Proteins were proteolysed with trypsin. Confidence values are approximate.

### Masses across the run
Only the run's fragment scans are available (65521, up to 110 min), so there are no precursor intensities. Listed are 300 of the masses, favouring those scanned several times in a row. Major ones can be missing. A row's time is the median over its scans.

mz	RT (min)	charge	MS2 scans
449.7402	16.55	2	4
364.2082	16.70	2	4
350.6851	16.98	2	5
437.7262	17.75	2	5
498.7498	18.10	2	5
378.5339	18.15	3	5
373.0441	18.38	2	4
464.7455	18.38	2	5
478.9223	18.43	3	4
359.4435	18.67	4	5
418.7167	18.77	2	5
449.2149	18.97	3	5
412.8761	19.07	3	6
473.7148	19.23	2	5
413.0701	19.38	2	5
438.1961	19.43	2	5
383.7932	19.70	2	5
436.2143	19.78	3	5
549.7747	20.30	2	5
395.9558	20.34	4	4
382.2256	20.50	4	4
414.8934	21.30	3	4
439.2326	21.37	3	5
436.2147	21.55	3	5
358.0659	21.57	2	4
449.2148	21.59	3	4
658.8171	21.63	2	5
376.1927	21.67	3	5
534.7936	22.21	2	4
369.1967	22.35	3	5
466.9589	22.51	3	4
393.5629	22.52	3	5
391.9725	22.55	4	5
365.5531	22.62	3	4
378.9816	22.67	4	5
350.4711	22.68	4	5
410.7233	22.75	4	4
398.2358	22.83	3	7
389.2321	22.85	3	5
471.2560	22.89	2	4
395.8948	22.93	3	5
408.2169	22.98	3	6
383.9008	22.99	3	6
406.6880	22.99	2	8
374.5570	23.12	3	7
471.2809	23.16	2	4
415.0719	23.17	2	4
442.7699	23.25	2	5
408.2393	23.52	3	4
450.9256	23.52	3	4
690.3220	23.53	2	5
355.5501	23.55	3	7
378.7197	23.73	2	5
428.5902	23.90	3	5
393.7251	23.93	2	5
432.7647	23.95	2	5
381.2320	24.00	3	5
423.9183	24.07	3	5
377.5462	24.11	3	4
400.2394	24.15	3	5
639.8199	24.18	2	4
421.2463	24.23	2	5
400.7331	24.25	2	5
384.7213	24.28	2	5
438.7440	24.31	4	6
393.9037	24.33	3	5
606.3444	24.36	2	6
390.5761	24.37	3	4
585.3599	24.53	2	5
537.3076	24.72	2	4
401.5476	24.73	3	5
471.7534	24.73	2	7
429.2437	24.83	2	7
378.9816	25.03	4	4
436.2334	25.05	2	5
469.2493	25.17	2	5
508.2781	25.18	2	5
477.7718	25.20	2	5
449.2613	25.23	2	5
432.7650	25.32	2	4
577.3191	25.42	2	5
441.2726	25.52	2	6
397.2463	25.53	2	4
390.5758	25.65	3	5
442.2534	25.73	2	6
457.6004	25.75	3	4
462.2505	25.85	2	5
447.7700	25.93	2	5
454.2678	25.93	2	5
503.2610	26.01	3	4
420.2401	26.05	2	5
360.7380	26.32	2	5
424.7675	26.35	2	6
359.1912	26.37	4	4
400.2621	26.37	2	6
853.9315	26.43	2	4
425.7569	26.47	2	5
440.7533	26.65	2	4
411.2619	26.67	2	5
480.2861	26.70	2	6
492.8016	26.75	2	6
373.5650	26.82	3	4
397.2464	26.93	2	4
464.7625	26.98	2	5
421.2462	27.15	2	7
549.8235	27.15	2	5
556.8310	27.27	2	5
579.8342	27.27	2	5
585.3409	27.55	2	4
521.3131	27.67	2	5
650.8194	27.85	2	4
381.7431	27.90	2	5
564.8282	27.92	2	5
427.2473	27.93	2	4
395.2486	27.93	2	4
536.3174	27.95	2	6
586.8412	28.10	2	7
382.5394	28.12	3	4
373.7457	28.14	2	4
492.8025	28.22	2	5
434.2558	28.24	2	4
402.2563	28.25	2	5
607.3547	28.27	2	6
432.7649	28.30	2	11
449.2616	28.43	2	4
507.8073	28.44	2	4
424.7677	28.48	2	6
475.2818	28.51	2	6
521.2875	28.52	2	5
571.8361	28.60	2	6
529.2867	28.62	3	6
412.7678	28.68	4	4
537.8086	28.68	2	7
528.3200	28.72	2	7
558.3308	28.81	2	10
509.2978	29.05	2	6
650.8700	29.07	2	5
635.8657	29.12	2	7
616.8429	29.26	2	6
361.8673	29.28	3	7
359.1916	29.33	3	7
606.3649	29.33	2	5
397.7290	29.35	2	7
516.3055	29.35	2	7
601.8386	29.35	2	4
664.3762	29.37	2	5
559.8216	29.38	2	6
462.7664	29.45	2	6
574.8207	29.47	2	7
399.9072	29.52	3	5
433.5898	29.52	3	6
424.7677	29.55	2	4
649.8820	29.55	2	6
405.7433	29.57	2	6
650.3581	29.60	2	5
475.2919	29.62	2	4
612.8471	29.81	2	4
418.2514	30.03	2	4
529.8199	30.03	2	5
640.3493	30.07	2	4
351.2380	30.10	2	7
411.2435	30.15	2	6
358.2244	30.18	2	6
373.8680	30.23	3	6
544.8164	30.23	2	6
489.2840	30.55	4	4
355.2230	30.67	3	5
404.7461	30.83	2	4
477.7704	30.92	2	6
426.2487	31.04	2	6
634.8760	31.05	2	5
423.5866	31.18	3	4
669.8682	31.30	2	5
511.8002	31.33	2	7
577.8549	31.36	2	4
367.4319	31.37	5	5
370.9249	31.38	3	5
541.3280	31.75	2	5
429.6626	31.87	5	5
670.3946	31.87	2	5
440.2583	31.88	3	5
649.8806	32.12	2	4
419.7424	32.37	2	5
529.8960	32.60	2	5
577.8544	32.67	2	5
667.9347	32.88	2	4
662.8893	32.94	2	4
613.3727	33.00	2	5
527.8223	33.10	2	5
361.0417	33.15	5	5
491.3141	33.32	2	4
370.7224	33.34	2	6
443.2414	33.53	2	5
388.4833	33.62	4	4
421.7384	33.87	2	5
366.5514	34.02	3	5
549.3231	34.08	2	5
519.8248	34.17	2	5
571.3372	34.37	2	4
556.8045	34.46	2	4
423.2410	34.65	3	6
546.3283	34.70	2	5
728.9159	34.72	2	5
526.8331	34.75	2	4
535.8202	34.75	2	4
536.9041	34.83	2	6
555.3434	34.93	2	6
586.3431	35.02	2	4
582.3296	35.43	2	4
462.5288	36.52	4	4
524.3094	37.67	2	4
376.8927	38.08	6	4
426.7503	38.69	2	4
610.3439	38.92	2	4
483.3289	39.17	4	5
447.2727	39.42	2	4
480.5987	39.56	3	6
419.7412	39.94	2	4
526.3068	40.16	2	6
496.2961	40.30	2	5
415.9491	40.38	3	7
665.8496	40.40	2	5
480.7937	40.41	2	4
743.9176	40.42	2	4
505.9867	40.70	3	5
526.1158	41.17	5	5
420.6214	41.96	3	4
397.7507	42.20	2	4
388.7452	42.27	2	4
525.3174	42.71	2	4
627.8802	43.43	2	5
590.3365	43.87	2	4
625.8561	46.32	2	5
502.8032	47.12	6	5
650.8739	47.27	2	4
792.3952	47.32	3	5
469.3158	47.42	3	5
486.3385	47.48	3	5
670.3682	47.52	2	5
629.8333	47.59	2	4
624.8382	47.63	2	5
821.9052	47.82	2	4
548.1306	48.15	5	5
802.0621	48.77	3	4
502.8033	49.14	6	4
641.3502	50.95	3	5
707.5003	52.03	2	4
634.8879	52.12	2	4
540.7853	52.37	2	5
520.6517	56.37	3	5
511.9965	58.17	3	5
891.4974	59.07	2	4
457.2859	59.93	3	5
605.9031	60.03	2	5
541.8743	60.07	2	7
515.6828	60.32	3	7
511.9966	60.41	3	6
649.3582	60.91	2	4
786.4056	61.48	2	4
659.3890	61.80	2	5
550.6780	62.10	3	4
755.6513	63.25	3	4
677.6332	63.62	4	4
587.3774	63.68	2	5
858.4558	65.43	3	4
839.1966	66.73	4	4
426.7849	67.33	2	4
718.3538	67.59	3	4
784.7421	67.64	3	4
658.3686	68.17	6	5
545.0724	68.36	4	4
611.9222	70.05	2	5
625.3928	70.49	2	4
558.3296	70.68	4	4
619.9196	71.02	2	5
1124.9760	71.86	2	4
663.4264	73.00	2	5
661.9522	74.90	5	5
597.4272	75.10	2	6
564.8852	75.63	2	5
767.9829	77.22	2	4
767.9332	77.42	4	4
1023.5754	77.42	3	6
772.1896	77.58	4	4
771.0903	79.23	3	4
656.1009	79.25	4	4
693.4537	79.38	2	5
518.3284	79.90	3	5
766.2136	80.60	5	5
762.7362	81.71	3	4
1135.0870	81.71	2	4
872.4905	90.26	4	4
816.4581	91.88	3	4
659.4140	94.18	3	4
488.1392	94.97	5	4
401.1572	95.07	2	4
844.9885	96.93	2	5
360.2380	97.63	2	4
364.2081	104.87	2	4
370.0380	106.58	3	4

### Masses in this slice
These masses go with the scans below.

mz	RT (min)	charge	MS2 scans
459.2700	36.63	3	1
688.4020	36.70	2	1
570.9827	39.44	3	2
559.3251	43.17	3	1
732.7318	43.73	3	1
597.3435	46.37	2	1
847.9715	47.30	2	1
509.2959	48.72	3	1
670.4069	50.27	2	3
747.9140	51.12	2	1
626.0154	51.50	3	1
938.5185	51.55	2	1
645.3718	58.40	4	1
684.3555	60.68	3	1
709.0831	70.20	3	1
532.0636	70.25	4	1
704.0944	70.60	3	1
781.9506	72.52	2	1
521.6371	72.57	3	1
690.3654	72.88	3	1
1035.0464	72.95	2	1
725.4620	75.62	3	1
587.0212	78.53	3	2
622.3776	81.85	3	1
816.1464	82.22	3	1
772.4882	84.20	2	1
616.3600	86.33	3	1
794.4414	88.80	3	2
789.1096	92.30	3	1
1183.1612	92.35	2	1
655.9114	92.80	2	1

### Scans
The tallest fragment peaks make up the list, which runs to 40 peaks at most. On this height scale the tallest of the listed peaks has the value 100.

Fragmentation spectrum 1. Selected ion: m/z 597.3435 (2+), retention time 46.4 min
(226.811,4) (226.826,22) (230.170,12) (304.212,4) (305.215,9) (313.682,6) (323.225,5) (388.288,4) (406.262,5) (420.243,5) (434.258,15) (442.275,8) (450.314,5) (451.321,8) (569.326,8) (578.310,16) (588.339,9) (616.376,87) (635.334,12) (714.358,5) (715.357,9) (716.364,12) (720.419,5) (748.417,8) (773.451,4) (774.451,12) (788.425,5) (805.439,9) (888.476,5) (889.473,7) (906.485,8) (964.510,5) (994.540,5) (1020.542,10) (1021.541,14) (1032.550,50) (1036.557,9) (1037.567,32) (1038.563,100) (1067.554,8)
What each peak is:
305.215  tag ion
406.262  b1
578.310  b3
588.339  prec-H2O^2+
616.376  y6
635.334  b4
720.419  a5
748.417  b5
788.425  y8
805.439  b6
888.476  b7-H2O
906.485  b7
Assignment: [TMTpro]-TGDGIGTLR
Conf.: 99%
Other contenders: none close

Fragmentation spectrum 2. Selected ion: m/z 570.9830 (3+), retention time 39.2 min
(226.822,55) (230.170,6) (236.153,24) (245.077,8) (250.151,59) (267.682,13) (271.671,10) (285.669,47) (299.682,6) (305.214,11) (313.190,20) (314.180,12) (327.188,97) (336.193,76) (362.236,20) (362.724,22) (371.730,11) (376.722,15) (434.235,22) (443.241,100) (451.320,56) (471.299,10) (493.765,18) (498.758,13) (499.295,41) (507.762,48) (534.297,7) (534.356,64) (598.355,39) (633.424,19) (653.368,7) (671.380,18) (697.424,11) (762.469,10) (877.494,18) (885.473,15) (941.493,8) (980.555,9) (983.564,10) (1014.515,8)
What each peak is:
245.077  int DE
250.151  b2^2+
267.682  y2-CH4SO^2+
285.669  b3^2+
299.682  y2^2+
305.214  tag ion
327.188  b4-H2O^2+
336.193  b4^2+
362.236  b1
376.722  b5-H2O^2+
434.235  b6-H2O^2+
443.241  b6^2+
451.320  y1
471.299  a2
498.758  b7-H2O^2+
499.295  b2
507.762  b7^2+
534.356  y2-CH4SO
598.355  y2
633.424  y3-CH4SO
653.368  b4-H2O
671.380  b4
697.424  y3
762.469  y4-CH4SO
877.494  y5-CH4SO
885.473  b6
941.493  y5
1014.515  b7
Assignment: [TMTpro]-GHATVDEVM[Oxidation]K[TMTpro]
Conf.: 99%
Other contenders: none close

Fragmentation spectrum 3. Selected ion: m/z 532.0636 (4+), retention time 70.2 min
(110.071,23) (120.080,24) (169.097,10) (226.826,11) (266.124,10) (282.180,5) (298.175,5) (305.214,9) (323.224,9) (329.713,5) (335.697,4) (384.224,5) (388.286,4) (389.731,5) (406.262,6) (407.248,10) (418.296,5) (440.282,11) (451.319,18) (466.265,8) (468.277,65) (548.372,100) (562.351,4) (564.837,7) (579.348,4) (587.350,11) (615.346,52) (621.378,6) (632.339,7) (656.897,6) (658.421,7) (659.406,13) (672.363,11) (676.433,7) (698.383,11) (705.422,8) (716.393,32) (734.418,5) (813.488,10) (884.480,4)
What each peak is:
110.071  Imm-H
120.080  Imm-F
169.097  int PA
266.124  int HQ
282.180  int PAL
305.214  tag ion
407.248  y4^2+
440.282  a1
451.319  y1
468.277  b1
548.372  y2
564.837  y7^2+
587.350  a2
615.346  b2
621.378  y8^2+
656.897  y9^2+
658.421  y3-H2O
659.406  y3-NH3
676.433  y3
698.383  b3-H2O
705.422  y10^2+
716.393  b3
813.488  y4
884.480  b5
Assignment: [TMTpro]-YFTPALTTIHQPK[TMTpro]
Conf.: 99%
Other contenders: none close

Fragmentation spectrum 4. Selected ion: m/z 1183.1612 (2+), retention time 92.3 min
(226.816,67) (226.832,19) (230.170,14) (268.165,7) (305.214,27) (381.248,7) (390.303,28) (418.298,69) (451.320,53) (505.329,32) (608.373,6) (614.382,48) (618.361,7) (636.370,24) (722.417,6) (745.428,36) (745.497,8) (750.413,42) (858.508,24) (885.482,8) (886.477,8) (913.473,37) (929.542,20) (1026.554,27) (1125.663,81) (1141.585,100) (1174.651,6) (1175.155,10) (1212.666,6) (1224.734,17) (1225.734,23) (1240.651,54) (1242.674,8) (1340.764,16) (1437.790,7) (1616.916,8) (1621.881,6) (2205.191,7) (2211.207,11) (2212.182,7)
What each peak is:
268.165  int PVA
305.214  tag ion
381.248  int PVAL
390.303  a1
418.298  b1
451.320  y1
505.329  b2
608.373  a3
614.382  y2
618.361  b3-H2O
636.370  b3
722.417  a4
745.428  y3
750.413  b4
858.508  y4
885.482  a5
913.473  b5
929.542  y5
1026.554  b6
1125.663  y7
1141.585  b7
1174.651  prec-NH3^2+
1175.155  prec-NH3^2+ isotope
1212.666  a8
1224.734  y8
1225.734  y8 isotope
1240.651  b8
Assignment: [TMTpro]-ISMNYLDVPVALMYK[TMTpro]
Conf.: 99%
Other contenders: none close

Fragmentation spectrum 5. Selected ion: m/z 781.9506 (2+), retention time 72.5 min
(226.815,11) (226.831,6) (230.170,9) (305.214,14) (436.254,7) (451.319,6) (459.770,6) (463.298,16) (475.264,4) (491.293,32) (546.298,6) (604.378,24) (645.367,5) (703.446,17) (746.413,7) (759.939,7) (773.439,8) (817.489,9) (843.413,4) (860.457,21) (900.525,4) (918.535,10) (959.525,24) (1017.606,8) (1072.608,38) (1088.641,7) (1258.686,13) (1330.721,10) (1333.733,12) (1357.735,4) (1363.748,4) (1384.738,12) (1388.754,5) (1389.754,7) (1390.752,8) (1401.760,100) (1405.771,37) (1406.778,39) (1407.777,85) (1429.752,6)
What each peak is:
305.214  tag ion
463.298  a1
475.264  y4
491.293  b1
546.298  y5
604.378  b2
645.367  y6
703.446  b3
746.413  y7
773.439  prec-NH3^2+
817.489  b4
860.457  y8
900.525  b5-H2O
918.535  b5
959.525  y9
1017.606  b6
1072.608  y10
1088.641  b7
Assignment: [TMTpro]-WLVNTVATQAR
Conf.: 99%
Other contenders: none close

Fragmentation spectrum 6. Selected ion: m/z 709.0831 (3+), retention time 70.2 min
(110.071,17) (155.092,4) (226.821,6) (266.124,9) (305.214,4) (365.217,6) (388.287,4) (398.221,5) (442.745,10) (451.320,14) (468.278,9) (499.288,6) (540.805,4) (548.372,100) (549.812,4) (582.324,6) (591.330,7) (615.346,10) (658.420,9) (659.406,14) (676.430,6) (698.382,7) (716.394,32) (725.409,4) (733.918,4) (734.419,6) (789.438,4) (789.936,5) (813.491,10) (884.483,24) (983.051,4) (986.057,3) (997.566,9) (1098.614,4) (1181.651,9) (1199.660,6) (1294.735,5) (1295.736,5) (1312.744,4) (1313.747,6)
The same neutral mass as scan 3, in a different charge state and at about the same time. Shared peaks include scan 3's b1, b2, b3, b5, y1, y2, y3 and y4.
What each peak is:
110.071  Imm-H
266.124  int HQ
305.214  tag ion
451.320  y1
468.278  b1
548.372  y2
615.346  b2
658.420  y3-H2O
659.406  y3-NH3
676.430  y3
698.382  b3-H2O
716.394  b3
725.409  b10^2+
789.438  b11^2+
789.936  b11^2+ isotope
813.491  y4
884.483  b5
997.566  b6
1098.614  b7
1181.651  b8-H2O
1199.660  b8
1294.735  b9-H2O
1295.736  b9-H2O isotope
1312.744  b9
1313.747  b9 isotope
Assignment: [TMTpro]-YFTPALTTIHQPK[TMTpro]
Conf.: 99%
Other contenders: none close

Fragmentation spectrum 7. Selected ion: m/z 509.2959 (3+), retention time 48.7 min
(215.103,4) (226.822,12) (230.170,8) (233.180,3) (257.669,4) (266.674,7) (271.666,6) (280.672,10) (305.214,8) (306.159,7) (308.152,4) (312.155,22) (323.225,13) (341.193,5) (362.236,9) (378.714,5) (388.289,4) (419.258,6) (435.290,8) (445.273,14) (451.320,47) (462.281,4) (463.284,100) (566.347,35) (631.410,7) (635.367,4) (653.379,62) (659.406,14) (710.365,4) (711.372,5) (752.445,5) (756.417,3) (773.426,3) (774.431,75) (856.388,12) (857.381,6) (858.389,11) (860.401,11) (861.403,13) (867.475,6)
What each peak is:
215.103  int VD
305.214  tag ion
312.155  int PVD
362.236  b1
435.290  a2
445.273  b2-H2O
451.320  y1
463.284  b2
566.347  y2
631.410  a4
635.367  y3-H2O
653.379  y3
659.406  b4
752.445  y4
756.417  b5-H2O
774.431  b5
867.475  y5
Assignment: [TMTpro]-GTPVDVSDK[TMTpro]
Conf.: 99%
Other contenders: none close

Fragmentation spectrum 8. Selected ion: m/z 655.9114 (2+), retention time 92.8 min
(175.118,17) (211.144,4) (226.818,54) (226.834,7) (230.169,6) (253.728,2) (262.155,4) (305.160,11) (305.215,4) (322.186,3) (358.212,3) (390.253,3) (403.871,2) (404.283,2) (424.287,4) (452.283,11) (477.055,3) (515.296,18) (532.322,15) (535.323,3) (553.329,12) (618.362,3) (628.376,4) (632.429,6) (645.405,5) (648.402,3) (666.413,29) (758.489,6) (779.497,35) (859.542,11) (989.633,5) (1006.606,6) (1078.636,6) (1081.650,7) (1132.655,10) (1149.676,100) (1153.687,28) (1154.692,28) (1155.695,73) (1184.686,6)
What each peak is:
175.118  y1
305.160  y2-NH3
305.215  tag ion
322.186  y2
358.212  int PIF
424.287  a1
452.283  b1
515.296  y4-NH3
532.322  y4
535.323  b2-H2O
553.329  b2
628.376  y5-NH3
645.405  y5
648.402  b3-H2O
666.413  b3
758.489  y6
779.497  b4
859.542  y7
989.633  b6
Assignment: [TMTpro]-FTLLPIFR
Conf.: 99%
Other contenders: none close

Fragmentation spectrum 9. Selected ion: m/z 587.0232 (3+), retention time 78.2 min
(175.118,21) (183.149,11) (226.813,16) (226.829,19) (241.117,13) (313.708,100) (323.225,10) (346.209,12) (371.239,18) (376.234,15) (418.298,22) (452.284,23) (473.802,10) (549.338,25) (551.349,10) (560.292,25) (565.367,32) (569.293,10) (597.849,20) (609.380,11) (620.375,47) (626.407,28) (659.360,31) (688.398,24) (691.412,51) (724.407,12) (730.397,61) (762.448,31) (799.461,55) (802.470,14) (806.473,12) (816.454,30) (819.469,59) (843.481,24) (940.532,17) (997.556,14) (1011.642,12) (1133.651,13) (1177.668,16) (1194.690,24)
What each peak is:
175.118  y1
313.708  y5^2+
371.239  y3
452.284  b1
565.367  b2
569.293  int PGSLVD
597.849  y11^2+
609.380  y5-NH3
626.407  y5
724.407  y6-NH3
806.473  b5
1133.651  b8
1177.668  y11-NH3
1194.690  y11
Assignment: [TMTpro]-FLPGSLVDVRPVR
Conf.: 99%
Other contenders: none close

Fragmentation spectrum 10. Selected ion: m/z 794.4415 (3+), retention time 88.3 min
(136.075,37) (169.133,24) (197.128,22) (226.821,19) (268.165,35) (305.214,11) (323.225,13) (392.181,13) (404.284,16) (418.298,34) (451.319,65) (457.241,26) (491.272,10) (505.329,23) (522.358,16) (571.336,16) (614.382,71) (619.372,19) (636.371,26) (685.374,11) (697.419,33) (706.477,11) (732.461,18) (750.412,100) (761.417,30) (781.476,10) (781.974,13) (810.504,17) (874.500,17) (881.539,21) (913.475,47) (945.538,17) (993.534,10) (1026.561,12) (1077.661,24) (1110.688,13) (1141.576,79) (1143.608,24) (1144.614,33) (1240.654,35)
Against scan 4, this peptide measures about 15.99 Da heavier. The peaks in common include that scan's b3, b4, b5, b6, b7, b8, y1 and y2. Shifted by that mass: that scan's y3 to 761.417, y4 to 874.500, y5 to 945.538.
What each peak is:
136.075  Imm-Y
169.133  int VP-CO
197.128  int VP
268.165  int PVA
305.214  tag ion
392.181  int YLD
418.298  b1
451.319  y1
505.329  b2
571.336  y7^2+
614.382  y2
636.371  b3
697.419  y3-CH4SO
750.412  b4
761.417  y3
810.504  y4-CH4SO
874.500  y4
881.539  y5-CH4SO
913.475  b5
945.538  y5
1026.561  b6
1077.661  y7-CH4SO
1141.576  b7
1240.654  b8
Assignment: [TMTpro]-ISMNYLDVPVALM[Oxidation]YK[TMTpro]
Conf.: 99%
Other contenders: none close

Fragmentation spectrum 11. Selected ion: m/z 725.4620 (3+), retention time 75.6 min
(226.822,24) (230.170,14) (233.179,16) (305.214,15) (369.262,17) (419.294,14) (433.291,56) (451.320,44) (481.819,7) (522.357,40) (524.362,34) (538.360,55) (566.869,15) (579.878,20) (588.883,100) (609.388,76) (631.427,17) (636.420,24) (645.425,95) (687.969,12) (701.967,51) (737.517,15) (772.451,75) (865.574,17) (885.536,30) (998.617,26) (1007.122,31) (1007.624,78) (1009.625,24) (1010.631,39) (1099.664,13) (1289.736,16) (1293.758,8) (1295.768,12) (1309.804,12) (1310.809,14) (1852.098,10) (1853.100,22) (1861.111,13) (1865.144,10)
What each peak is:
305.214  tag ion
369.262  b1^2+
433.291  b2^2+
451.320  y1
481.819  b3^2+
522.357  y2
538.360  b4^2+
579.878  b5-H2O^2+
588.883  b5^2+
609.388  y3
636.420  b6-H2O^2+
645.425  b6^2+
701.967  b7^2+
737.517  b1
772.451  y4
865.574  b2
885.536  y5
998.617  y6
1099.664  y7
1309.804  y9
1310.809  y9 isotope
Assignment: [TMTpro]-K[TMTpro]QPLTLLYSAK[TMTpro]
Conf.: 99%
Other contenders: none close

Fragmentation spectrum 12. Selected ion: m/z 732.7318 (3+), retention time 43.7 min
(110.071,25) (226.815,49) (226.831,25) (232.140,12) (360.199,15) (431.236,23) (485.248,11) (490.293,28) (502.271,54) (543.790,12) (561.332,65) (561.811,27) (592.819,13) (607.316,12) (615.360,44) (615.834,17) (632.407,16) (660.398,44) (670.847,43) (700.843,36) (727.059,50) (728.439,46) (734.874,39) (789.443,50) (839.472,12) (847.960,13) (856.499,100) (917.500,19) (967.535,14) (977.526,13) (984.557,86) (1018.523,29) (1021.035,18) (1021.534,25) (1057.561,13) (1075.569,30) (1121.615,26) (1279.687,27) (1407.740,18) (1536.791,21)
What each peak is:
110.071  Imm-H
232.140  y2
360.199  y3
431.236  y4
485.248  y5-NH3
490.293  b2
502.271  y5
561.332  b3
615.360  y6
632.407  a4
660.398  b4
670.847  b10^2+
727.059  prec-NH3^3+
728.439  y7
734.874  b11^2+
789.443  b5
839.472  y8-NH3
847.960  b13^2+
856.499  y8
917.500  b6
967.535  y9-NH3
984.557  y9
1057.561  b8-H2O
1075.569  b8
1121.615  y10
1279.687  y12
1407.740  y13
1536.791  y14
Assignment: [TMTpro]-GQAVEQGTHQQLLAAQGR
Conf.: 99%
Other contenders: none close

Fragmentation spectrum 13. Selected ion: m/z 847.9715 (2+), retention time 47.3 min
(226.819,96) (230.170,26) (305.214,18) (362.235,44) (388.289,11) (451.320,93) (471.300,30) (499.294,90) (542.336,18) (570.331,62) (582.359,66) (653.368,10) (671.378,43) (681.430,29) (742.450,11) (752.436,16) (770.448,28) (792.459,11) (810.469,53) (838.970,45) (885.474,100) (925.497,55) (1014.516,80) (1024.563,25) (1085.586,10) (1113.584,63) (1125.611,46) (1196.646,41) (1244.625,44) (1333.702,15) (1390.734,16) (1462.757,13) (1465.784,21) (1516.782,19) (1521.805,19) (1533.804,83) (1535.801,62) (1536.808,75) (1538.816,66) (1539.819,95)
Relative to scan 2, the neutral mass is about 16.00 Da lighter. The peaks in common include that scan's b1, b2, b4, b6, b7 and y1. Shifted by that mass: that scan's y2 to 582.359, y3 to 681.430, y5 to 925.497.
What each peak is:
305.214  tag ion
362.235  b1
451.320  y1
471.300  a2
499.294  b2
542.336  a3
570.331  b3
582.359  y2
653.368  b4-H2O
671.378  b4
681.430  y3
742.450  a5
752.436  b5-H2O
770.448  b5
792.459  y4-H2O
810.469  y4
838.970  prec-H2O^2+
885.474  b6
925.497  y5
1014.516  b7
1024.563  y6
1085.586  a8
1113.584  b8
1125.611  y7
1196.646  y8
1244.625  b9
1333.702  y9
Assignment: [TMTpro]-GHATVDEVMK[TMTpro]
Conf.: 99%
Other contenders: none close

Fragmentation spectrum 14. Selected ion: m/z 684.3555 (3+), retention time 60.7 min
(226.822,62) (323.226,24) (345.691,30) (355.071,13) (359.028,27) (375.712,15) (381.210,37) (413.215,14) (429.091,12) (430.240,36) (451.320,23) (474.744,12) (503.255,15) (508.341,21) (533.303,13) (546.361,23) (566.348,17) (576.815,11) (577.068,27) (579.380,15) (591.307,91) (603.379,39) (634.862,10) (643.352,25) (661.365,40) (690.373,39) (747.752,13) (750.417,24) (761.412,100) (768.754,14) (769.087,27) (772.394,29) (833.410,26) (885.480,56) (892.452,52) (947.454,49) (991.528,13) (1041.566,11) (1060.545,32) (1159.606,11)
What each peak is:
533.303  y5
591.307  b3
643.352  y6-H2O
661.365  y6
690.373  b4
761.412  b5
833.410  y8
892.452  b6
947.454  y9
991.528  b7
1060.545  y10
1159.606  y11
Assignment: [TMTpro]-GDNVAMVINGDQGTISR
Conf.: 99%
Other contenders: none close

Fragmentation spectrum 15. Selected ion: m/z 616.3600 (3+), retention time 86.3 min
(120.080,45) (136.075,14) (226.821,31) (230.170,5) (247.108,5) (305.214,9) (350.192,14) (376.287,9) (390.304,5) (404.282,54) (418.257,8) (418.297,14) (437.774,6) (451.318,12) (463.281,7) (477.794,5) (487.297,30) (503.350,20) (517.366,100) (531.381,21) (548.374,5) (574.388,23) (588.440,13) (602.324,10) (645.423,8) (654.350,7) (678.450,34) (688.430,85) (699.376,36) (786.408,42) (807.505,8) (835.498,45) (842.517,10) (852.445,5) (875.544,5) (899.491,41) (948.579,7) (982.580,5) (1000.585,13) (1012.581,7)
What each peak is:
120.080  Imm-F
305.214  tag ion
350.192  y6^2+
376.287  a1
404.282  b1
487.297  y4
503.350  b2
574.388  b3
602.324  y5
688.430  b4
699.376  y6
786.408  y7
807.505  a5
835.498  b5
899.491  y8
948.579  b6
1012.581  y9
Assignment: [TMTpro]-VVANFLLSPDAQLR
Conf.: 99%
Other contenders: none close

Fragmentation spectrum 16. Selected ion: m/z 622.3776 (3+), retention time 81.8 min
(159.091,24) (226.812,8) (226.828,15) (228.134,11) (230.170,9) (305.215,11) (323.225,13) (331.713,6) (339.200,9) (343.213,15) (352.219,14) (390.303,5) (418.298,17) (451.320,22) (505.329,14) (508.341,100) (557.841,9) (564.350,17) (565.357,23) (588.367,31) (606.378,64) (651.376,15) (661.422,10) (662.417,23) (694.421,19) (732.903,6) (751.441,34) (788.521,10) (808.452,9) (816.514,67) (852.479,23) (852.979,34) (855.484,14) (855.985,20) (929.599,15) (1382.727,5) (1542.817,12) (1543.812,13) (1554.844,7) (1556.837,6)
What each peak is:
159.091  Imm-W
228.134  int LN
305.215  tag ion
339.200  y3-NH3^2+
390.303  a1
418.298  b1
451.320  y1
505.329  b2
508.341  y2
588.367  b3-H2O
606.378  b3
694.421  y3
751.441  y4
788.521  a5
816.514  b5
929.599  b6
Assignment: [TMTpro]-ISTPILNAGWGK[TMTpro]
Conf.: 99%
Other contenders: none close

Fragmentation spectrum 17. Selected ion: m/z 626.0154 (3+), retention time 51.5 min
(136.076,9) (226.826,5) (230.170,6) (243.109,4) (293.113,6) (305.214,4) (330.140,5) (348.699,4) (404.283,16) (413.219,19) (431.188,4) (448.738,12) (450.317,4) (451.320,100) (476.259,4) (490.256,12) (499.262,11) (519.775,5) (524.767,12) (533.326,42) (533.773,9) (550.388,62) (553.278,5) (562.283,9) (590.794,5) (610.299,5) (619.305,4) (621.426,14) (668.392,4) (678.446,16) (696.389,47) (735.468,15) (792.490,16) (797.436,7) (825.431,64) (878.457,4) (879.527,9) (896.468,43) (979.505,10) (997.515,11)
What each peak is:
136.076  Imm-Y
243.109  int GGGA
293.113  int EY
305.214  tag ion
404.283  b1
451.320  y1
533.326  b2
550.388  y2
621.426  y3
668.392  a3
678.446  y4
696.389  b3
735.468  y5
792.490  y6
797.436  a4
825.431  b4
878.457  b5-H2O
879.527  y7
896.468  b5
979.505  b6-H2O
997.515  b6
Assignment: [TMTpro]-VEYEATSGGGAVK[TMTpro]
Conf.: 99%
Other contenders: none close

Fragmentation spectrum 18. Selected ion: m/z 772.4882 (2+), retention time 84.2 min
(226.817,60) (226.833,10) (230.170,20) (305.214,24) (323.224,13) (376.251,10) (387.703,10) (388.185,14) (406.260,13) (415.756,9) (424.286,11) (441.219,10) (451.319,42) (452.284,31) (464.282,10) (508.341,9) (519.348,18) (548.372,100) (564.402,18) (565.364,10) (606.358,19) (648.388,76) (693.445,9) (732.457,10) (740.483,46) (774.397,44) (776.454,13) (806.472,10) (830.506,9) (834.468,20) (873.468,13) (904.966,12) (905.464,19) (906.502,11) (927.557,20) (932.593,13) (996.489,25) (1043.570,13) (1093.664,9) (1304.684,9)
What each peak is:
305.214  tag ion
376.251  b1
451.319  y1
564.402  y2
732.457  b5
1093.664  b8
Assignment: [TMTpro]-AATLATFLK[TMTpro]
Conf.: 60%
Other contenders: none close

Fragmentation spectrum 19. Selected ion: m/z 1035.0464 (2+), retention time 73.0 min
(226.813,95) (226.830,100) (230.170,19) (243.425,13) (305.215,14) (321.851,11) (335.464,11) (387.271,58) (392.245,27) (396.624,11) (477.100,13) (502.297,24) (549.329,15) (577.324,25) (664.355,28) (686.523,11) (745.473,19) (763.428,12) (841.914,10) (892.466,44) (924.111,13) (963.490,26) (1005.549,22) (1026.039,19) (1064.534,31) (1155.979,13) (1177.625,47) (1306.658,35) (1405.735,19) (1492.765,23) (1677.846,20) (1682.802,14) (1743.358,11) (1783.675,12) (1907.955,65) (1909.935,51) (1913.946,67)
What each peak is:
305.215  tag ion
387.271  y3
392.245  b1
502.297  y4
549.329  a3
577.324  b3
664.355  b4
763.428  b5
892.466  b6
963.490  y9
1005.549  b7
1026.039  prec-H2O^2+
1064.534  y10
1177.625  y11
1306.658  y12
1405.735  y13
1492.765  y14
1677.846  y16
1682.802  b14
Assignment: [TMTpro]-SGQSVEITGFAGEDVLR
Conf.: 99%
Other contenders: none close

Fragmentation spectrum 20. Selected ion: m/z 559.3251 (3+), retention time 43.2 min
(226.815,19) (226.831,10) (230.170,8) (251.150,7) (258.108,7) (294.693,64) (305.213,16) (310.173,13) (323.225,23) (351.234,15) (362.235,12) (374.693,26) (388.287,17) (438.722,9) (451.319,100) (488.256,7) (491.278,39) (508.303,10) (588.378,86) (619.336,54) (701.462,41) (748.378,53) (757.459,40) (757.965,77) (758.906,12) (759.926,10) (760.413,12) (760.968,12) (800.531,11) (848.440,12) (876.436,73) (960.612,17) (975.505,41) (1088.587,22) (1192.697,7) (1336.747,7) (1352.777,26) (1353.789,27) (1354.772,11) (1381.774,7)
What each peak is:
251.150  int LH
258.108  int EQ
294.693  y2^2+
305.213  tag ion
351.234  y3^2+
362.235  b1
451.319  y1
491.278  b2
588.378  y2
619.336  b3
701.462  y3
748.378  b4
800.531  y4
848.440  a5
876.436  b5
975.505  b6
1088.587  b7
Assignment: [TMTpro]-GEQEQVLHK[TMTpro]
Conf.: 99%
Other contenders: none close

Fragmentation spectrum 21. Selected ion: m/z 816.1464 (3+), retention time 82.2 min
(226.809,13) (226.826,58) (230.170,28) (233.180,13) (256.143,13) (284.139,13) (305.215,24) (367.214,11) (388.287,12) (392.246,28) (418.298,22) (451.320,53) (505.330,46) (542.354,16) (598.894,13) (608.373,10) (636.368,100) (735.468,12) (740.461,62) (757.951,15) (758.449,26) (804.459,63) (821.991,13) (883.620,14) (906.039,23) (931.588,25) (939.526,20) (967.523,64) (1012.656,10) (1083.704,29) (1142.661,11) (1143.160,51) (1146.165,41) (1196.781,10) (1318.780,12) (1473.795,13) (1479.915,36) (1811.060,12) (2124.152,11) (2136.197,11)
What each peak is:
256.143  int PW-CO
284.139  int PW
305.215  tag ion
392.246  b1
451.320  y1
505.330  b2
542.354  y4^2+
598.894  y5^2+
608.373  a3
636.368  b3
740.461  y7^2+
804.459  b5
821.991  y8^2+
883.620  y2
906.039  y10^2+
939.526  a6
967.523  b6
1012.656  y3
1083.704  y4
1196.781  y5
1479.915  y7
1811.060  y10
Assignment: [TMTpro]-SIMPAYPWLAEK[TMTpro]K[TMTpro]
Conf.: 99%
Other contenders: none close

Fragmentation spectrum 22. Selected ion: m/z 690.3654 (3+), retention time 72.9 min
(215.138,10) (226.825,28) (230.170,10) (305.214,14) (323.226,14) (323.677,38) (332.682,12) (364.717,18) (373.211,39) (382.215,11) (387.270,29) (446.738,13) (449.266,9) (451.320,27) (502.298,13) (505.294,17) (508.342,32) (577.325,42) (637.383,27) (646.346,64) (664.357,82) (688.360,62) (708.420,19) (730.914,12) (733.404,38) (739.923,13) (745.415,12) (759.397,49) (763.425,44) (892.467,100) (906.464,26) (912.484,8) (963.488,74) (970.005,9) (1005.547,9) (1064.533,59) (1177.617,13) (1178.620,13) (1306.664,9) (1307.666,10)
Same neutral mass as scan 19, in a different charge state and at about the same time. Recurring here: that scan's b6, b7, y3, y4, y9, y10, y11 and y12.
What each peak is:
215.138  int IT
305.214  tag ion
387.270  y3
449.266  b2
502.298  y4
577.325  b3
646.346  b4-H2O
664.357  b4
688.360  y6
745.415  b5-H2O
759.397  y7
763.425  b5
892.467  b6
906.464  y8
963.488  y9
1005.547  b7
1064.533  y10
1177.617  y11
1178.620  y11 isotope
1306.664  y12
1307.666  y12 isotope
Assignment: [TMTpro]-SGQSVEITGFAGEDVLR
Conf.: 99%
Other contenders: none close

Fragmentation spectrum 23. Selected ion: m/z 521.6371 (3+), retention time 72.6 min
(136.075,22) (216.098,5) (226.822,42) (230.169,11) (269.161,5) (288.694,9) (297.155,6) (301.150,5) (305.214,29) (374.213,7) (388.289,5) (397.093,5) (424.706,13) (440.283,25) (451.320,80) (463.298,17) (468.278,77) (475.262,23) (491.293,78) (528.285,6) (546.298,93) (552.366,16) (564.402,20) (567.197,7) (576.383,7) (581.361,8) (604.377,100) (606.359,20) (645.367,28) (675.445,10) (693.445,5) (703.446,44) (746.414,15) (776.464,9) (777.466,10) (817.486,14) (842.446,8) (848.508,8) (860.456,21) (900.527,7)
Same neutral mass as scan 5, at another charge and at about the same time. Shared peaks include that scan's b2, b3, b4, y4, y5, y6, y7 and y8.
What each peak is:
216.098  int NT
301.150  int ATQ
305.214  tag ion
374.213  y3
463.298  a1
475.262  y4
491.293  b1
528.285  y5-H2O
546.298  y5
576.383  a2
604.377  b2
645.367  y6
675.445  a3
703.446  b3
746.414  y7
817.486  b4
842.446  y8-H2O
860.456  y8
900.527  b5-H2O
Assignment: [TMTpro]-WLVNTVATQAR
Conf.: 99%
Other contenders: none close

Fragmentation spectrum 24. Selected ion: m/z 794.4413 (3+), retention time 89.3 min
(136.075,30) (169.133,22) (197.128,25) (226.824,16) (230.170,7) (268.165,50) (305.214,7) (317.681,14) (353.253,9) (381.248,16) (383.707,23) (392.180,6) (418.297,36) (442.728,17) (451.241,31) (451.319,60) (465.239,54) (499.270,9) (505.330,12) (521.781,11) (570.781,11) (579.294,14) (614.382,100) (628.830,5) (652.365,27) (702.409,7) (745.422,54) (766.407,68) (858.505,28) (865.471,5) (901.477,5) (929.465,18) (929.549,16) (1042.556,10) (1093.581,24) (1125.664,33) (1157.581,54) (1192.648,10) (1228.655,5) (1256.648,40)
The same precursor as scan 10. A modification may sit on another residue here, which would move the fragments between the two sites. Shared peaks include scan 10's b1, b2, y1 and y2.
What each peak is:
136.075  Imm-Y
169.133  int VP-CO
197.128  int VP
268.165  int PVA
305.214  tag ion
381.248  int PVAL
392.180  int YLD
418.297  b1
451.319  y1
505.330  b2
614.382  y2
652.365  b3
702.409  b4-CH4SO
745.422  y3
766.407  b4
858.505  y4
865.471  y12^2+
901.477  a5
929.465  b5
929.549  y5
1042.556  b6
1093.581  b7-CH4SO
1125.664  y7
1157.581  b7
1192.648  b8-CH4SO
1228.655  a8
1256.648  b8
Assignment: [TMTpro]-ISM[Oxidation]NYLDVPVALMYK[TMTpro]
Conf.: 99%
Other contenders: none close

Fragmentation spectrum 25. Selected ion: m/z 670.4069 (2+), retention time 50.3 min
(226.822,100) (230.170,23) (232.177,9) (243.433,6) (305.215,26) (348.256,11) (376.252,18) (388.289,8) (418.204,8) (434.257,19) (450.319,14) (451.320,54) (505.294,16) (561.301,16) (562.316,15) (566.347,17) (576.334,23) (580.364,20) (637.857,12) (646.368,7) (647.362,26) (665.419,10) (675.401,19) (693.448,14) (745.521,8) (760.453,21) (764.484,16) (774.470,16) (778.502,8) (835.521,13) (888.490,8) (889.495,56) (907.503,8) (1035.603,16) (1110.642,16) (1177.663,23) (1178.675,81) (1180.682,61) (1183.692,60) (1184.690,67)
What each peak is:
305.215  tag ion
348.256  a1
376.252  b1
451.320  y1
505.294  b2
576.334  b3
580.364  y2
693.448  y3
760.453  b5
764.484  y4
835.521  y5
889.495  b6
Assignment: [TMTpro]-AEAALEK[TMTpro]
Conf.: 99%
Other contenders: none close

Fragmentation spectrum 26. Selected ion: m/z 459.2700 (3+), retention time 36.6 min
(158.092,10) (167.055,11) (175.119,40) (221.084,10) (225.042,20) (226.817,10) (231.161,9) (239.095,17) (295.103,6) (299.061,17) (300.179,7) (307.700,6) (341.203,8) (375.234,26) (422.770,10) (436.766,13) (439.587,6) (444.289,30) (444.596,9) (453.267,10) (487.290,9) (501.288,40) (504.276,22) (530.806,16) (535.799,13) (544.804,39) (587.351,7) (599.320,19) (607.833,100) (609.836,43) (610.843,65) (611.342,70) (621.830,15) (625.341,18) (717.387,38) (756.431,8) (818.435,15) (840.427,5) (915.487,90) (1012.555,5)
What each peak is:
158.092  y1-NH3
175.119  y1
231.161  b1^2+
375.234  y3
436.766  b6^2+
453.267  prec-H2O^3+
501.288  b7^2+
504.276  y4
535.799  b8-H2O^2+
544.804  b8^2+
717.387  y7
756.431  b5-NH3
818.435  y8
915.487  y9
Assignment: [TMTpro]-RPTGGVESLR
Conf.: 99%
Other contenders: none close

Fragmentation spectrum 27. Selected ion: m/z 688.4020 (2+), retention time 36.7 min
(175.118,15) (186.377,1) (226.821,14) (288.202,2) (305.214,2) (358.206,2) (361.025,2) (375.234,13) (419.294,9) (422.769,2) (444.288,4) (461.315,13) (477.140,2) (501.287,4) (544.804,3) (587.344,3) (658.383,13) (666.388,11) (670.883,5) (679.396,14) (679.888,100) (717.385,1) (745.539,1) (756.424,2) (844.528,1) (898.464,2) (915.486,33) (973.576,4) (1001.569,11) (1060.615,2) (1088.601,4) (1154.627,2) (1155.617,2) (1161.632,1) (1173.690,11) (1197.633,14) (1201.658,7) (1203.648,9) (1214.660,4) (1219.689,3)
The same neutral mass as scan 26, at another charge and at about the same time. Shared peaks include that scan's b7^2+, b8^2+, y1, y3, y7 and y9.
What each peak is:
175.118  y1
288.202  y2
305.214  tag ion
358.206  y3-NH3
375.234  y3
461.315  b1
501.287  b7^2+
544.804  b8^2+
679.396  prec-H2O^2+
679.888  prec-NH3^2+
717.385  y7
756.424  b5-NH3
898.464  y9-NH3
915.486  y9
973.576  a7
1001.569  b7
1088.601  b8
Assignment: [TMTpro]-RPTGGVESLR
Conf.: 98%
Other contenders: none close

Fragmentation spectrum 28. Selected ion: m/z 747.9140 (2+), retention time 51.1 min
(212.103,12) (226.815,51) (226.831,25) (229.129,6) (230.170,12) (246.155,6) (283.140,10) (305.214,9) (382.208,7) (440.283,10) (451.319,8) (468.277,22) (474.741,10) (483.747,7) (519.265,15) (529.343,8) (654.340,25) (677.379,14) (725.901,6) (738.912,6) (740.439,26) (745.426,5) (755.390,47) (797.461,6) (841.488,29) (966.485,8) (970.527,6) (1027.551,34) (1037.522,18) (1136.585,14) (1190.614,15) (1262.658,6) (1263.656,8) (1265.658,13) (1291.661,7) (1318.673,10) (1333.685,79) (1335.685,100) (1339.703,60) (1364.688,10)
What each peak is:
229.129  y2-NH3
246.155  y2
283.140  int PNA
305.214  tag ion
382.208  int PNAV
440.283  a1
468.277  b1
529.343  y5
654.340  b3
738.912  prec-H2O^2+
740.439  y7
755.390  b4
841.488  y8
966.485  b6
970.527  y9
1027.551  y10
1037.522  b7
1136.585  b8
Assignment: [TMTpro]-YGETPNAVIAR
Conf.: 99%
Other contenders: none close

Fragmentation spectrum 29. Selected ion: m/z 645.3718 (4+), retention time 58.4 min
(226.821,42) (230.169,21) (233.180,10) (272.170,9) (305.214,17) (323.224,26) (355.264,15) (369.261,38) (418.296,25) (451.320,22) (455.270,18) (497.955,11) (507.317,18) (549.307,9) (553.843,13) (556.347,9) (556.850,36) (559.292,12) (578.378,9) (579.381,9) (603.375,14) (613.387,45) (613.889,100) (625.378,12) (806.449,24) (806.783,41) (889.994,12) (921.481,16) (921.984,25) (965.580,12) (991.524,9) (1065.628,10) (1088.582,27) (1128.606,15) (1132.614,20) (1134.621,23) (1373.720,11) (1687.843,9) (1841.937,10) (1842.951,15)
What each peak is:
272.170  y2
305.214  tag ion
369.261  b1^2+
553.843  b5^2+
603.375  b6^2+
921.481  y14^2+
921.984  y14^2+ isotope
965.580  y6
1373.720  y9
Assignment: [TMTpro]-K[TMTpro]PTNGVYNMGFGK[TMTpro]PR
Conf.: 90%
Other contenders: none close

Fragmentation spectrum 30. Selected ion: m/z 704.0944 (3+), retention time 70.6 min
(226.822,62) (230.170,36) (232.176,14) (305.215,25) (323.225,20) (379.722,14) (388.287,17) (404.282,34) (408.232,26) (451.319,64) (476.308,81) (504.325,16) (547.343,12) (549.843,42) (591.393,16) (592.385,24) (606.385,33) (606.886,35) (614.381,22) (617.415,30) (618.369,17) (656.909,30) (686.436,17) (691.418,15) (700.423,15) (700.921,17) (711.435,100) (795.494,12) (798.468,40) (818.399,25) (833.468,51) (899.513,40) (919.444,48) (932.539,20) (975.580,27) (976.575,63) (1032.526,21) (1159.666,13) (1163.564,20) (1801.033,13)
What each peak is:
305.215  tag ion
404.282  b1
451.319  y1
476.308  b3^2+
549.843  b4^2+
606.385  b5^2+
606.886  b5^2+ isotope
614.381  y2
656.909  b6^2+
691.418  b7-H2O^2+
700.423  b7^2+
700.921  b7^2+ isotope
711.435  y3
798.468  y4
899.513  y5
1159.666  y7
Assignment: [TMTpro]-VK[TMTpro]DFITSPYK[TMTpro]
Conf.: 99%
Other contenders: none close

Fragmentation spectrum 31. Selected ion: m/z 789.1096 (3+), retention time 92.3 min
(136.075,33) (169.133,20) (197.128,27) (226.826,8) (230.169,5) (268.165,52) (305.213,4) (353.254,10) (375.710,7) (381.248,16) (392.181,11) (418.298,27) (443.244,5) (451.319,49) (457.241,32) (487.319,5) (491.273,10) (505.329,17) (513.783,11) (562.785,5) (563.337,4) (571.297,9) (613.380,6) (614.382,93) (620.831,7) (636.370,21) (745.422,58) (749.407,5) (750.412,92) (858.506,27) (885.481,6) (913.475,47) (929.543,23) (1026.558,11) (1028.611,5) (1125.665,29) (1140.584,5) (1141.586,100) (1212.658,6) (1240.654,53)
Same neutral mass as scan 4, at another charge and at about the same time. The peaks in common include scan 4's b7, b8, y1, y2, y3, y4, y5 and y7.
What each peak is:
136.075  Imm-Y
169.133  int VP-CO
197.128  int VP
268.165  int PVA
305.213  tag ion
381.248  int PVAL
392.181  int YLD
418.298  b1
451.319  y1
487.319  b2-H2O
505.329  b2
563.337  y7^2+
614.382  y2
636.370  b3
745.422  y3
750.412  b4
858.506  y4
885.481  a5
913.475  b5
929.543  y5
1026.558  b6
1028.611  y6
1125.665  y7
1141.586  b7
1212.658  a8
1240.654  b8
Assignment: [TMTpro]-ISMNYLDVPVALMYK[TMTpro]
Conf.: 99%
Other contenders: none close

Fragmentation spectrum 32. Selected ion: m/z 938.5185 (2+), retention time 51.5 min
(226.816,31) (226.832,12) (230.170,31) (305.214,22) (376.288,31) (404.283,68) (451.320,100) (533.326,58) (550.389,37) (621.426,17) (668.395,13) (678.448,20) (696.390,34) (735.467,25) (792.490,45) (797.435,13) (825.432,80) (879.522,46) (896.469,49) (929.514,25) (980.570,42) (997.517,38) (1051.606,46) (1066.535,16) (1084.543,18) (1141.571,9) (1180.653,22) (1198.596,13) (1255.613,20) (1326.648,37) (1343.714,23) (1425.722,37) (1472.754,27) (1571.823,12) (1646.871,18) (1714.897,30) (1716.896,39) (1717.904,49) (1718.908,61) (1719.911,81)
The same neutral mass as scan 17, at another charge and at about the same time. Recurring here: that scan's b6, y1, y2, y3, y4, y5, y6 and y7.
What each peak is:
305.214  tag ion
376.288  a1
404.283  b1
451.320  y1
533.326  b2
550.389  y2
621.426  y3
668.395  a3
678.448  y4
696.390  b3
735.467  y5
792.490  y6
797.435  a4
825.432  b4
879.522  y7
896.469  b5
929.514  prec-H2O^2+
980.570  y8
997.517  b6
1051.606  y9
1066.535  b7-H2O
1084.543  b7
1141.571  b8
1180.653  y10
1198.596  b9
1255.613  b10
1326.648  b11
1343.714  y11
1425.722  b12
1472.754  y12
Assignment: [TMTpro]-VEYEATSGGGAVK[TMTpro]
Conf.: 99%
Other contenders: none close

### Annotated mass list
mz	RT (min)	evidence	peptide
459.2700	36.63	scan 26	[TMTpro]-RPTGGVESLR
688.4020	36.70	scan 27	[TMTpro]-RPTGGVESLR
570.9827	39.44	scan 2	[TMTpro]-GHATVDEVM[Oxidation]K[TMTpro]
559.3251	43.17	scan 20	[TMTpro]-GEQEQVLHK[TMTpro]
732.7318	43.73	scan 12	[TMTpro]-GQAVEQGTHQQLLAAQGR
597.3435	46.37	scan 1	[TMTpro]-TGDGIGTLR
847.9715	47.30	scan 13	[TMTpro]-GHATVDEVMK[TMTpro]
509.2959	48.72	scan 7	[TMTpro]-GTPVDVSDK[TMTpro]
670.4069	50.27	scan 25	[TMTpro]-AEAALEK[TMTpro]
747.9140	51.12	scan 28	[TMTpro]-YGETPNAVIAR
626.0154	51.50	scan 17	[TMTpro]-VEYEATSGGGAVK[TMTpro]
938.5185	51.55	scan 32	[TMTpro]-VEYEATSGGGAVK[TMTpro]
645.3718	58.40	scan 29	[TMTpro]-K[TMTpro]PTNGVYNMGFGK[TMTpro]PR
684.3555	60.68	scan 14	[TMTpro]-GDNVAMVINGDQGTISR
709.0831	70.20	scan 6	[TMTpro]-YFTPALTTIHQPK[TMTpro]
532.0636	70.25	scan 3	[TMTpro]-YFTPALTTIHQPK[TMTpro]
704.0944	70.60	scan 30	[TMTpro]-VK[TMTpro]DFITSPYK[TMTpro]
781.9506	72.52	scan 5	[TMTpro]-WLVNTVATQAR
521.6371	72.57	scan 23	[TMTpro]-WLVNTVATQAR
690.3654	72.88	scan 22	[TMTpro]-SGQSVEITGFAGEDVLR
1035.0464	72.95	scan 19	[TMTpro]-SGQSVEITGFAGEDVLR
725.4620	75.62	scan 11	[TMTpro]-K[TMTpro]QPLTLLYSAK[TMTpro]
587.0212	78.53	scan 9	[TMTpro]-FLPGSLVDVRPVR
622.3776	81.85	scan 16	[TMTpro]-ISTPILNAGWGK[TMTpro]
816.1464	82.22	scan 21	[TMTpro]-SIMPAYPWLAEK[TMTpro]K[TMTpro]
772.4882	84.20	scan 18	[TMTpro]-AATLATFLK[TMTpro] (uncertain)
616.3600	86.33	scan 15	[TMTpro]-VVANFLLSPDAQLR
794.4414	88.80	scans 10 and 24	[TMTpro]-ISMNYLDVPVALM[Oxidation]YK[TMTpro]
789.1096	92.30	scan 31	[TMTpro]-ISMNYLDVPVALMYK[TMTpro]
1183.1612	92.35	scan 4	[TMTpro]-ISMNYLDVPVALMYK[TMTpro]
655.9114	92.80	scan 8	[TMTpro]-FTLLPIFR